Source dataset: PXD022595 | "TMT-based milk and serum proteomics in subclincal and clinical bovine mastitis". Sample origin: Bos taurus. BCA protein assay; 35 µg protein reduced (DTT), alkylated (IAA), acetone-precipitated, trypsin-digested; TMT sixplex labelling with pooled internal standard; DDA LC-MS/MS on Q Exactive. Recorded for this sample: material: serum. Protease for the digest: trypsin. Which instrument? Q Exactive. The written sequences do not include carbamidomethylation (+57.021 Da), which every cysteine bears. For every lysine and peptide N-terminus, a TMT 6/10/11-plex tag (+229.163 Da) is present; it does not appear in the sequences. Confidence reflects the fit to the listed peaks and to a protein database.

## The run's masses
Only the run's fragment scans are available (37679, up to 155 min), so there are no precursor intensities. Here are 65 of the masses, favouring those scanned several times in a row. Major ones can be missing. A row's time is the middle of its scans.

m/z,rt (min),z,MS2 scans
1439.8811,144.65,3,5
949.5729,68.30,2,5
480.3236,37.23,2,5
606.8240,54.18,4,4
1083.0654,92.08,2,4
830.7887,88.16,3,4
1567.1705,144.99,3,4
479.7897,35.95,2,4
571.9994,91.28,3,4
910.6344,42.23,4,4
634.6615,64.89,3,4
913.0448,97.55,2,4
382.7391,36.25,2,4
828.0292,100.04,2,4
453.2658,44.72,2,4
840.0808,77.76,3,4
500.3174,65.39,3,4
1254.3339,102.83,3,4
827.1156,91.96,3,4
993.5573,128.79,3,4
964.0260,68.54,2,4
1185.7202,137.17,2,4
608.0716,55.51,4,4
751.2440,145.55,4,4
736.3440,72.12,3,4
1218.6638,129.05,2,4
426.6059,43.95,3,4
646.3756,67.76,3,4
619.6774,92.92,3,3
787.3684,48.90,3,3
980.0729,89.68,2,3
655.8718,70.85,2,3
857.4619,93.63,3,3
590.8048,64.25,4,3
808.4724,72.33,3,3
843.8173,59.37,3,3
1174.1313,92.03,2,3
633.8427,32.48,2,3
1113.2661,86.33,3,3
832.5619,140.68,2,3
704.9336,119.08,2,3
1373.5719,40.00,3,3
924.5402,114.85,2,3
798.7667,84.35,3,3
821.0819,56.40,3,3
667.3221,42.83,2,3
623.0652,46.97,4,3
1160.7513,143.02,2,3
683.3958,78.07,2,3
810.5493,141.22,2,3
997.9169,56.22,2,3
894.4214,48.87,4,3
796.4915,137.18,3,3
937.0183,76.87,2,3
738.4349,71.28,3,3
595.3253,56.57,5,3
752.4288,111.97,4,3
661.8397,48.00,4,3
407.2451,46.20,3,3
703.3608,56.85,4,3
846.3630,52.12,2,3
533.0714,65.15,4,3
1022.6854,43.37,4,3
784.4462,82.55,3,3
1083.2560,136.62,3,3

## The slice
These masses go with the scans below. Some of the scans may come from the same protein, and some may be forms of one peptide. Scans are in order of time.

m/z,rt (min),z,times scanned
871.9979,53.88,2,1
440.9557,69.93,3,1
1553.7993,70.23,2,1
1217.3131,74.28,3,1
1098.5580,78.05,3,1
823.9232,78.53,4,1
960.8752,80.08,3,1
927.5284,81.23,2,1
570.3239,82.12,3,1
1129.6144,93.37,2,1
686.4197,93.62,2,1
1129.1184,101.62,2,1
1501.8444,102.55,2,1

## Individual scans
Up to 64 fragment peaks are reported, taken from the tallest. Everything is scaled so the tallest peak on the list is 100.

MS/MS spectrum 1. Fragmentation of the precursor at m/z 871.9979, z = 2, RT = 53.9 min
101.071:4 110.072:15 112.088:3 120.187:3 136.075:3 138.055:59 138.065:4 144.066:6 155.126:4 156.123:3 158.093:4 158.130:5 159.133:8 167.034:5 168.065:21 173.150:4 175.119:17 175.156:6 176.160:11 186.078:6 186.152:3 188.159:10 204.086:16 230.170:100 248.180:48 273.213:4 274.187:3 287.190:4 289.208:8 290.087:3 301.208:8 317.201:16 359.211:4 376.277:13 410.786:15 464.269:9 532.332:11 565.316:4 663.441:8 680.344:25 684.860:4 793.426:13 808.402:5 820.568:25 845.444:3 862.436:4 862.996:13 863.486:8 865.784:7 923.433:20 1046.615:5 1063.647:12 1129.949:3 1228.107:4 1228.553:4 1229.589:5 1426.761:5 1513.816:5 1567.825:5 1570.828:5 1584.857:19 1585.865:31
Identified fragments:
y1 +K 376.28
y3 +SK 820.57
y5 +QD 1063.65
y5++ 532.33
b1 +S 317.20
b2 +F 464.27
b3 +T 565.32
b4 +D 680.34
b5 +Q 808.40
b6 +D 923.43
y5-NH3 1046.62
a1 289.21
parent-H2O++ 863.00
parent-NH3++ 863.49
immonium Q 101.07
cleaved tag 230.17
Candidates, best first:
1) SFTDQDSKK (prob. 99%)
From: IGK protein (IGK, Q05B55)

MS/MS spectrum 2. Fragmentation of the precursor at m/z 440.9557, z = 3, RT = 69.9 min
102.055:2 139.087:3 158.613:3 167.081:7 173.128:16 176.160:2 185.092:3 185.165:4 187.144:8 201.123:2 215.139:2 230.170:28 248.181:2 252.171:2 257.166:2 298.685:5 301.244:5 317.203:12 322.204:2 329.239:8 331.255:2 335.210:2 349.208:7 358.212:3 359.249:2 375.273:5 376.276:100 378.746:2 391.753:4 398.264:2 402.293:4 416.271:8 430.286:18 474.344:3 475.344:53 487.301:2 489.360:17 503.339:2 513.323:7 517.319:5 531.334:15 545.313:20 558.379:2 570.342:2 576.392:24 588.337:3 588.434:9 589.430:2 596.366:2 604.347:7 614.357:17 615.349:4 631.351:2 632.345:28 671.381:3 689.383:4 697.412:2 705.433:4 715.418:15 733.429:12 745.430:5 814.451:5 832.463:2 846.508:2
Identified fragments:
y1 +K 376.28
y2 +V 475.34
y3 +L 588.43
b1 +S 317.20
b2 +L 430.29
b3 +T 531.33
b5 +TT 733.43
b6 +L 846.51
y1-NH3 359.25
b3-H2O 513.32
b5-H2O 715.42
a2 402.29
a3 503.34
a5 705.43
internal-LT-CO 187.14
internal-LT 215.14
cleaved tag 230.17
Candidates, best first:
1) SLTTTLVK (prob. 99%)
From: IGK protein (IGK, Q05B55)
Probably mixed in: VSESLSLK (3+, m/z 440.94): b2 416.27, y2 489.36, b3 545.31, y3 576.39, b4 632.35, b5 745.43, b6 832.46

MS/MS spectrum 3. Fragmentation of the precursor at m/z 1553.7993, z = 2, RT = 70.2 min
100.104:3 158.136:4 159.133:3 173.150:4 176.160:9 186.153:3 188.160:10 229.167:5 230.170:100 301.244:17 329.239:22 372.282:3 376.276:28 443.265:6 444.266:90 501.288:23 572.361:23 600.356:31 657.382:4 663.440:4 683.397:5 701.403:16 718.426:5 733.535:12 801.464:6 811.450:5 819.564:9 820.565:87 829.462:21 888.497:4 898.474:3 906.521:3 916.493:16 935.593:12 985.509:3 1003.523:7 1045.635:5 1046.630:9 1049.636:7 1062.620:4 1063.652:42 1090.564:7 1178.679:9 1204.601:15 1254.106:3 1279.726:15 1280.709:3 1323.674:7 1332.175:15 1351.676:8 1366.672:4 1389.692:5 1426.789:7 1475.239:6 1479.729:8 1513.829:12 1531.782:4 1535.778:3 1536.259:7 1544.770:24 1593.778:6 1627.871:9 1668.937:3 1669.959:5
Relative to scan 1, this peptide measures about 1363.60 Da heavier. Recurring here: that scan's y1, y3 and y5.
Identified fragments:
y1 +K 376.28
y2 +K 733.54
y3 +S 820.57
y4 +D 935.59
y5 +Q 1063.65
y6 +D 1178.68
y7 +T 1279.73
y8 +F 1426.79
y9 +S 1513.83
y10 +N 1627.87
y20++ 1332.18
y21++ +D 1389.69
b1 +V 329.24
b2 +D 444.27
b3 +G 501.29
b4 +V 600.36
b5 +T 701.40
b6 +Q 829.46
b7 +S 916.49
b8 +S 1003.52
b9 +S 1090.56
b10 +N 1204.60
b11 +F 1351.68
b12 +Q 1479.73
b13 +N 1593.78
y5-H2O 1045.64
y5-NH3 1046.63
b5-H2O 683.40
b6-H2O 811.45
b8-H2O 985.51
a1 301.24
a4 572.36
a6 801.46
a7 888.50
a11 1323.67
cleaved tag 230.17
Candidates, best first:
1) VDGVTQSSSNFQNSFTDQDSKK (prob. 99%)
From: IGK protein (IGK, Q05B55)

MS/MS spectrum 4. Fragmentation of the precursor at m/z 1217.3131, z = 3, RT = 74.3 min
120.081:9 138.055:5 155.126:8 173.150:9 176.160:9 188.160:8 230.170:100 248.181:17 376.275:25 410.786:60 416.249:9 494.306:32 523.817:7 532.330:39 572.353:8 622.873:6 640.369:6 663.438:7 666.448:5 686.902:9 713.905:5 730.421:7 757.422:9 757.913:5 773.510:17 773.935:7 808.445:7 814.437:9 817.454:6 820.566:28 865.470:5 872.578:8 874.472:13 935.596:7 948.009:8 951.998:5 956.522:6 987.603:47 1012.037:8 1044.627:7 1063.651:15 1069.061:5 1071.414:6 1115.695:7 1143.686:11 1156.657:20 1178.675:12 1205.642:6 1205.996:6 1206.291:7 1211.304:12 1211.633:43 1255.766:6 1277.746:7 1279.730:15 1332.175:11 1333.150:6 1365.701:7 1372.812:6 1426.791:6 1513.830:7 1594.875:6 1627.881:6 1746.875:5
Against scan 3, the neutral mass is about 543.33 Da heavier. Shared peaks include scan 3's y4, y5, y6, y7, y8, y9, y10 and y20++. Moved by the same mass: scan 3's b1 to 872.58 (b3 here), b2 to 987.60 (b4 here), b3 to 1044.63 (b5 here), b4 to 1143.69 (b6 here), b6 to 1372.81 (b8 here).
Identified fragments:
y1 +K 376.28
y3 +SK 820.57
y3++ 410.79
y4 +D 935.60
y5 +Q 1063.65
y5++ 532.33
y6 +D 1178.68
y7 +T 1279.73
y7++ 640.37
y8 +F 1426.79
y8++ 713.91
y9 +S 1513.83
y9++ 757.42
y10 +N 1627.88
y10++ 814.44
y12++ +FQ 952.00
y20++ 1332.18
b1 +W 416.25
b2 +K 773.51
b3 +V 872.58
b4 +D 987.60
b4++ 494.31
b5 +G 1044.63
b6 +V 1143.69
b6++ 572.35
b7++ +T 622.87
b8 +Q 1372.81
b8++ 686.90
b9++ +S 730.42
b10++ +S 773.94
b11++ +S 817.45
b12++ +N 874.47
b13++ +F 948.01
b14++ +Q 1012.04
b15++ +N 1069.06
y5-NH3++ 523.82
b11-H2O++ 808.45
b12-H2O++ 865.47
a6 1115.70
parent-H2O+++ 1211.30
parent-NH3+++ 1211.63
immonium F 120.08
cleaved tag 230.17
Candidates, best first:
1) WKVDGVTQSSSNFQNSFTDQDSKK (prob. 99%)
From: IGK protein (IGK, Q05B55)

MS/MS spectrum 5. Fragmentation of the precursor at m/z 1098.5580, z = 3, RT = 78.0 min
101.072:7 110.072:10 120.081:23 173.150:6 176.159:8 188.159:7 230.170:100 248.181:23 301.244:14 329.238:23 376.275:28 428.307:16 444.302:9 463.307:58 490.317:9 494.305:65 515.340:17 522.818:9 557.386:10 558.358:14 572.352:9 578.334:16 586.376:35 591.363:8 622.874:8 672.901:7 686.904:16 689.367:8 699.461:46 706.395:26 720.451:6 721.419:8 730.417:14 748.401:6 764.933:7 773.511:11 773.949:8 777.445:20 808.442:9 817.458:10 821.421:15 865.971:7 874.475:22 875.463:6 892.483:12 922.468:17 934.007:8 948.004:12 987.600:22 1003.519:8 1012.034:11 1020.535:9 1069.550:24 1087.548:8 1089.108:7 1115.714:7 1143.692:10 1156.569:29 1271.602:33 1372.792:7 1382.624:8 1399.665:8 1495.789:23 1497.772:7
Compared with scan 4, this peptide measures about 356.27 Da lighter. Recurring here: that scan's b8, b8++, b9++, b11++, b12++, b13++, b14++ and y1. Moved by the same mass: that scan's y10 to 1271.60 (y9 here).
Identified fragments:
y1 +K 376.28
y2 +S 463.31
y3 +D 578.33
y4 +Q 706.40
y5 +D 821.42
y6 +T 922.47
y7 +F 1069.55
y8 +S 1156.57
y9 +N[+0.9840] 1271.60
y10 +Q 1399.67
b2 +WK 773.51
b4 +VD 987.60
b4++ 494.31
b5++ +G 522.82
b6 +V 1143.69
b6++ 572.35
b7++ +T 622.87
b8 +Q 1372.79
b8++ 686.90
b9++ +S 730.42
b11++ +SS 817.46
b12++ +N 874.48
b13++ +F 948.00
b14++ +Q 1012.03
y4-NH3 689.37
y10-NH3 1382.62
b9-H2O++ 721.42
b10-H2O++ 764.93
b11-H2O++ 808.44
b12-NH3++ 865.97
b14-NH3++ 1003.52
immonium Q 101.07
immonium F 120.08
cleaved tag 230.17
Candidates, best first:
1) WKVDGVTQSSSNFQN[+0.9840]SFTDQDSK (prob. 98%)
From: IGK protein (IGK, Q05B55)

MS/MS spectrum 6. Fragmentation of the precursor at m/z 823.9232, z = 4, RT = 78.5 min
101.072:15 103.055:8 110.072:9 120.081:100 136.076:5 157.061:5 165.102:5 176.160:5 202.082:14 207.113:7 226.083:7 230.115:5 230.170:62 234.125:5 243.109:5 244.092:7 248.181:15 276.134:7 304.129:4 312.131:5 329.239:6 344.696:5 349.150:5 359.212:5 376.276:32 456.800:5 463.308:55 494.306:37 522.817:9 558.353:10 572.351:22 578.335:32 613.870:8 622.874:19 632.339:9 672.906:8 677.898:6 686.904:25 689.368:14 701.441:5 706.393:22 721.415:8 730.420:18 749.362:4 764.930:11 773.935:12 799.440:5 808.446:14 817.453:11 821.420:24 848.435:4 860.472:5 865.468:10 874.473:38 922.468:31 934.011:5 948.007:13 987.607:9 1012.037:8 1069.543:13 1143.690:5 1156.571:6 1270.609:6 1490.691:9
Against scan 5, this peptide measures about 0.99 Da lighter. The peaks in common include that scan's y1, y2, y3, y4, y5, y6, y7 and y8. Moved by the same mass: that scan's y9 to 1270.61.
Identified fragments:
y1 +K 376.28
y2 +S 463.31
y3 +D 578.34
y4 +Q 706.39
y5 +D 821.42
y6 +T 922.47
y7 +F 1069.54
y8 +S 1156.57
y9 +N 1270.61
b4 987.61
b4++ 494.31
b5++ +G 522.82
b6 +V 1143.69
b6++ 572.35
b7++ +T 622.87
b8++ +Q 686.90
b9++ +S 730.42
b10++ +S 773.94
b11++ +S 817.45
b12++ +N 874.47
b13++ +F 948.01
b14++ +Q 1012.04
y4-NH3 689.37
y4-H2O++ 344.70
b7-H2O++ 613.87
b8-H2O++ 677.90
b9-H2O++ 721.42
b10-H2O++ 764.93
b11-H2O++ 808.45
b12-H2O++ 865.47
internal-SN 202.08
internal-TQ 230.12
internal-QN 243.11
internal-DQ 244.09
internal-FQ 276.13
internal-SNF 349.15
immonium Q 101.07
immonium F 120.08
cleaved tag 230.17
Candidates, best first:
1) WKVDGVTQSSSNFQNSFTDQDSK (prob. 95%)
From: IGK protein (IGK, Q05B55)

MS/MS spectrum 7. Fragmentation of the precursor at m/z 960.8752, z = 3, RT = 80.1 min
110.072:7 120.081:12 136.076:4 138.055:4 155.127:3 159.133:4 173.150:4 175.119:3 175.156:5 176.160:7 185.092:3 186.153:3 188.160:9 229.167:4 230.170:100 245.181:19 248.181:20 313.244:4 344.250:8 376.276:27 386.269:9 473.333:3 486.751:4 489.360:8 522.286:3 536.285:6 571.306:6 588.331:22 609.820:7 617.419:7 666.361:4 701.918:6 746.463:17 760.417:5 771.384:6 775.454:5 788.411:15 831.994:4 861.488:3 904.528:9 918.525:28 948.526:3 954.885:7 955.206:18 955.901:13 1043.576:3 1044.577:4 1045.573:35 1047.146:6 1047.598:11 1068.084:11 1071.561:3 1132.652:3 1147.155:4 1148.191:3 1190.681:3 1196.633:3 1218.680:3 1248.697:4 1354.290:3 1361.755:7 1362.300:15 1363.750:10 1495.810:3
Identified fragments:
y1 +K 376.28
y2 +L 489.36
y2++ 245.18
y3 +Q 617.42
y4 +E 746.46
y5 +D 861.49
y6 +S 948.53
y7 +P 1045.57
y8++ +K 701.92
y9++ +F 775.45
y10++ +L 831.99
y16++ 1147.16
b1 +R 386.27
b3 +SD 588.33
b5 +AE 788.41
b7++ +PS 486.75
b8 +V 1071.56
b8++ 536.29
b9++ +F 609.82
b10++ +L 666.36
b12++ +FK 918.53
b15++ +PSD 1068.08
b17++ +EQ 1196.63
b3-NH3 571.31
b5-NH3 771.38
a5 760.42
a8 1043.58
parent-NH3+++ 955.21
internal-PS 185.09
immonium F 120.08
cleaved tag 230.17
a8 isotope 1044.58
Candidates, best first:
1) RSDAEPSVFLFKPSDEQLK (prob. 99%)
From: IGK protein (IGK, Q05B55)

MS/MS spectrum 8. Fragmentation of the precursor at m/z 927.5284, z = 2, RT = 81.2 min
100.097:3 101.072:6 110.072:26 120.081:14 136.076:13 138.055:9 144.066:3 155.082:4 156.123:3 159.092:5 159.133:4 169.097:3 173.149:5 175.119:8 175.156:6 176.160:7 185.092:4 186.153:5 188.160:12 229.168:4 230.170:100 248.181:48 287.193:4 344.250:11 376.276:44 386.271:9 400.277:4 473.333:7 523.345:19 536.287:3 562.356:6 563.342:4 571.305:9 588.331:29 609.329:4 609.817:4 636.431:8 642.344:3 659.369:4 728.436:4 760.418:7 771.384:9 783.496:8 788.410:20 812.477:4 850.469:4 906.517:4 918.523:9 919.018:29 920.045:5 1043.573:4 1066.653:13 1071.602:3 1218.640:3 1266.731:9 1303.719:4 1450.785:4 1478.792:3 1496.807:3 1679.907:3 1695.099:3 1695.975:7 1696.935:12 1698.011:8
Relative to scan 7, this peptide measures about 1026.56 Da lighter. Shared peaks include scan 7's b1, b3, b5, b8++, b9++ and y1.
Identified fragments:
y1 +K 376.28
y2 +F 523.35
y3 +L 636.43
y4 +F 783.50
y7 +PSV 1066.65
y9 +AE 1266.73
b1 +R 386.27
b3 +SD 588.33
b4 +A 659.37
b5 +E 788.41
b8++ +PSV 536.29
b9 +F 1218.64
b9++ 609.82
b11 +LF 1478.79
y11-H2O 1450.79
b3-NH3 571.31
b4-NH3 642.34
b5-NH3 771.38
a5 760.42
parent-H2O++ 918.52
parent-NH3++ 919.02
immonium F 120.08
cleaved tag 230.17
Candidates, best first:
1) RSDAEPSVFLFK (prob. 99%)
From: IGK protein (IGK, Q05B55)

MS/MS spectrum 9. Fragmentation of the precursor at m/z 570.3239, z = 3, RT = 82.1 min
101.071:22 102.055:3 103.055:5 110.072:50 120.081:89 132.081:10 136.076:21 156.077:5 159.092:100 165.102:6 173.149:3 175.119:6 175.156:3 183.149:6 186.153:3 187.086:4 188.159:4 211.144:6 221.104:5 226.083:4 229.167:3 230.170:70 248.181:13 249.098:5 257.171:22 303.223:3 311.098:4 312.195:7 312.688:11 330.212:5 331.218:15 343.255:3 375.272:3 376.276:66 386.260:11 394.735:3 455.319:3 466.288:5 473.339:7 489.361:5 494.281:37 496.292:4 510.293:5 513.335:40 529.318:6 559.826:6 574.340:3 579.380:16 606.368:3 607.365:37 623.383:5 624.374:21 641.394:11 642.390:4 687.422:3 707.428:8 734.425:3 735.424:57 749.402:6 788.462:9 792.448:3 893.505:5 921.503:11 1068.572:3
Identified fragments:
y1 +K 376.28
y2 +H 513.34
y2++ 257.17
y3 +Q 641.39
y4 +F 788.46
y4++ 394.74
b1 +T 331.22
b2 +Y 494.28
b3 +L 607.37
b4 +Q 735.42
b5 +W 921.50
b6 +F 1068.57
y3-H2O 623.38
y3-NH3++ 312.69
a1 303.22
a2 466.29
a4 707.43
a5 893.51
immonium Q 101.07
immonium H 110.07
immonium F 120.08
immonium Y 136.08
immonium W 159.09
cleaved tag 230.17
Candidates, best first:
1) TYLQWFQHK (prob. 99%)
From: IGK protein (IGK, Q05B55)

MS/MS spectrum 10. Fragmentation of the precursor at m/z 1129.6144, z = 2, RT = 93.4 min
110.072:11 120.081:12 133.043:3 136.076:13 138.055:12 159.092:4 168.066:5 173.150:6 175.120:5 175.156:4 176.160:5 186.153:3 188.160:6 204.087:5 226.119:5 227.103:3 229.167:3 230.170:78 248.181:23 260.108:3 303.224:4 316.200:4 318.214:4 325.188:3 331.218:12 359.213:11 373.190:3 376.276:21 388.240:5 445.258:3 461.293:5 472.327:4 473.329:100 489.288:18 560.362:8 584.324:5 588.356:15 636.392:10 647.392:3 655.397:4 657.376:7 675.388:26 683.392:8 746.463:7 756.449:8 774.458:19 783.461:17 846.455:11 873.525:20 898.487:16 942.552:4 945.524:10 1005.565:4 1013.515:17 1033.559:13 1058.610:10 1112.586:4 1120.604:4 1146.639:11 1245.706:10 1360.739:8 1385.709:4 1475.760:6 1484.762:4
Identified fragments:
y1 +K 376.28
y2 +P 473.33
y3 +Y 636.39
y4 +F 783.46
y5 +D 898.49
y6 +N[+0.9840] 1013.52
y7 +V 1112.59
y9 +CL 1385.71
y10 +V 1484.76
b1 +T 331.22
b2 +G 388.24
b3 +T 489.29
b4 +V 588.36
b5 +S 675.39
b6 +V 774.46
b7 +V 873.53
b8 +C 1033.56
b9 +L 1146.64
b10 +V 1245.71
b11 +N[+0.9840] 1360.74
b12 +D 1475.76
b5-H2O 657.38
b6-H2O 756.45
a1 303.22
a3 461.29
a4 560.36
a5 647.39
a6 746.46
a8 1005.57
parent-H2O++ 1120.60
internal-VC 260.11
internal-VCL 373.19
immonium F 120.08
immonium C(cam) 133.04
immonium Y 136.08
cleaved tag 230.17
Candidates, best first:
1) TGTVSVVCLVN[+0.9840]DFYPK (prob. 99%)
From: IGK protein (IGK, Q05B55)

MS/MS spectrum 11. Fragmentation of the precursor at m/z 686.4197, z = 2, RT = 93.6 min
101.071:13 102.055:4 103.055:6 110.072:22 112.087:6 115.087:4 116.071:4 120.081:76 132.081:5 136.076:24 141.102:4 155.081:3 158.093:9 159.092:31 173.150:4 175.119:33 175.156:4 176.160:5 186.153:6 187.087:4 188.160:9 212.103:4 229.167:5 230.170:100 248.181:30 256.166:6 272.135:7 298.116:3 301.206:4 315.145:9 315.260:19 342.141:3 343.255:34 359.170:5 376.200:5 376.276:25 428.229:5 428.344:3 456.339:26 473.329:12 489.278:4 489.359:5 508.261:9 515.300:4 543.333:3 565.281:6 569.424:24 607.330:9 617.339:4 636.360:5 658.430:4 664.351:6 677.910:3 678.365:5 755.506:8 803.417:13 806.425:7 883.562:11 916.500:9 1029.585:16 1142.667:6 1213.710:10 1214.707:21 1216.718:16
Identified fragments:
y1 +R 175.12
y4 +ISN 489.28
y5 +Q 617.34
y6 +W 803.42
y7 +I 916.50
y8 +L 1029.59
y8++ 515.30
b1 +L 343.26
b2 +L 456.34
b3 +I 569.42
b4 +W 755.51
b5 +Q 883.56
y1-NH3 158.09
y2-NH3 272.14
y3-NH3 359.17
a1 315.26
a2 428.34
parent-NH3++ 677.91
internal-IWQ 428.23
immonium Q 101.07
immonium R-NH3 112.09
immonium W 159.09
cleaved tag 230.17
Candidates, best first:
1) LLIWQISNR (prob. 99%)
From: IGK protein (IGK, Q05B55)

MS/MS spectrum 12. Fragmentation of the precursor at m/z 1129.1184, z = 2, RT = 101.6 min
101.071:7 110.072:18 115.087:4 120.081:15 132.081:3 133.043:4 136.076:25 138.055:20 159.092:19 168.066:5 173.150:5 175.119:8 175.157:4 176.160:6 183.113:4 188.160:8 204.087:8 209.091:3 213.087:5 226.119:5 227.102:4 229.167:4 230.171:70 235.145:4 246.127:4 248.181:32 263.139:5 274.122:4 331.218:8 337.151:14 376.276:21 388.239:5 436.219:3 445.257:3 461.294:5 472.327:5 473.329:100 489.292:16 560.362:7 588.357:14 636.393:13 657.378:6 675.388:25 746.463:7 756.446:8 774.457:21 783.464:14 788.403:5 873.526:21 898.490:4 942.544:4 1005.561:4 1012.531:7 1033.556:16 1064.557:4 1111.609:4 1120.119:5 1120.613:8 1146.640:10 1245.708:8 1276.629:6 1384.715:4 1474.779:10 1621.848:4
Compared with scan 10, this peptide measures about 0.99 Da lighter. Recurring here: that scan's b8, b9, b10, y1, y2, y3, y4 and y5. Shifted by that mass: that scan's b12 to 1474.78, y6 to 1012.53, y7 to 1111.61, y9 to 1384.72.
Identified fragments:
y1 +K 376.28
y2 +P 473.33
y3 +Y 636.39
y4 +F 783.46
y5 +D 898.49
y6 +N 1012.53
y7 +V 1111.61
y9 +CL 1384.72
b1 +T 331.22
b2 +G 388.24
b3 +T 489.29
b4 +V 588.36
b5 +S 675.39
b6 +V 774.46
b7 +V 873.53
b8 +C 1033.56
b9 +L 1146.64
b10 +V 1245.71
b12 +ND 1474.78
b13 +F 1621.85
b5-H2O 657.38
b6-H2O 756.45
a3 461.29
a4 560.36
a6 746.46
a8 1005.56
parent-H2O++ 1120.12
parent-NH3++ 1120.61
internal-CL-CO 246.13
internal-CL 274.12
immonium F 120.08
immonium C(cam) 133.04
immonium Y 136.08
cleaved tag 230.17
Candidates, best first:
1) TGTVSVVCLVNDFYPK (prob. 99%)
From: IGK protein (IGK, Q05B55)

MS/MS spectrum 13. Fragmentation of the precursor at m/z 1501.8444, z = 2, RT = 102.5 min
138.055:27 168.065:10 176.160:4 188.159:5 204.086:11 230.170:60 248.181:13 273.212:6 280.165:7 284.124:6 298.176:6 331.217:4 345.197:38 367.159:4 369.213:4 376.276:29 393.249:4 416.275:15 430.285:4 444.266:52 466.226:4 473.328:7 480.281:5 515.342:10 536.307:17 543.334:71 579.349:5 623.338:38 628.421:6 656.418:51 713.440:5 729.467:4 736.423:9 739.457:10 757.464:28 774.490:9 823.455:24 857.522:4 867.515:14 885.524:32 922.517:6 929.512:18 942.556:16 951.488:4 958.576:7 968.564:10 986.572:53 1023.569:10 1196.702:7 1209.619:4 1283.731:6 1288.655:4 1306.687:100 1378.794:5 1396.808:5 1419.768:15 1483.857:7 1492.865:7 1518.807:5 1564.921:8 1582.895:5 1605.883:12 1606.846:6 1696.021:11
Identified fragments:
y1 +K 376.28
y2 +C 536.31
y3 +S 623.34
y4 +I 736.42
y5 +S 823.46
y6 +V 922.52
y7 +T 1023.57
y10 +PGE 1306.69
y11 +I 1419.77
y13 +SV 1605.88
b1 +D 345.20
b2 +V 444.27
b3 +V 543.33
b4 +L 656.42
b5 +T 757.46
b6 +Q 885.52
b7 +T 986.57
b9 +PL 1196.70
b10 +S 1283.73
b12 +LS 1483.86
b14 +VI 1696.02
b5-H2O 739.46
b6-H2O 867.52
b7-H2O 968.56
b13-H2O 1564.92
a2 416.28
a3 515.34
a4 628.42
a5 729.47
a7 958.58
internal-PLS-H2O 280.17
internal-PGE 284.12
internal-PLS 298.18
cleaved tag 230.17
Candidates, best first:
1) DVVLTQTPLSLSVIPGETVSISCK picked at isotope +1 (prob. 99%)
From: a variant or close relative of IGK protein (IGK, Q05B55)

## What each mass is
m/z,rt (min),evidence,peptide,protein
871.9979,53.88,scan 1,SFTDQDSKK,IGK
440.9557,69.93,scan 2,SLTTTLVK,IGK
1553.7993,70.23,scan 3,VDGVTQSSSNFQNSFTDQDSKK,IGK
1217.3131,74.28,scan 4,WKVDGVTQSSSNFQNSFTDQDSKK,IGK
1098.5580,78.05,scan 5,WKVDGVTQSSSNFQN[+0.9840]SFTDQDSK,IGK
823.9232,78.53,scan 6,WKVDGVTQSSSNFQNSFTDQDSK,IGK
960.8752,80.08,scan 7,RSDAEPSVFLFKPSDEQLK,IGK
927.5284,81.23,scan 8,RSDAEPSVFLFK,IGK
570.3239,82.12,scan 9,TYLQWFQHK,IGK
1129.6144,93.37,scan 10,TGTVSVVCLVN[+0.9840]DFYPK,IGK
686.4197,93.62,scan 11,LLIWQISNR,IGK
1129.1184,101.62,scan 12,TGTVSVVCLVNDFYPK,IGK
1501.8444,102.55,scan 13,DVVLTQTPLSLSVIPGETVSISCK picked at isotope +1,a variant or close relative of IGK

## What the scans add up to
- Scans 1, 2, 3, 4, 5, 6, 7, 8, 9, 10, 11, 12 and 13: 11 peptides of IGK protein (IGK, Q05B55) or of its close relatives.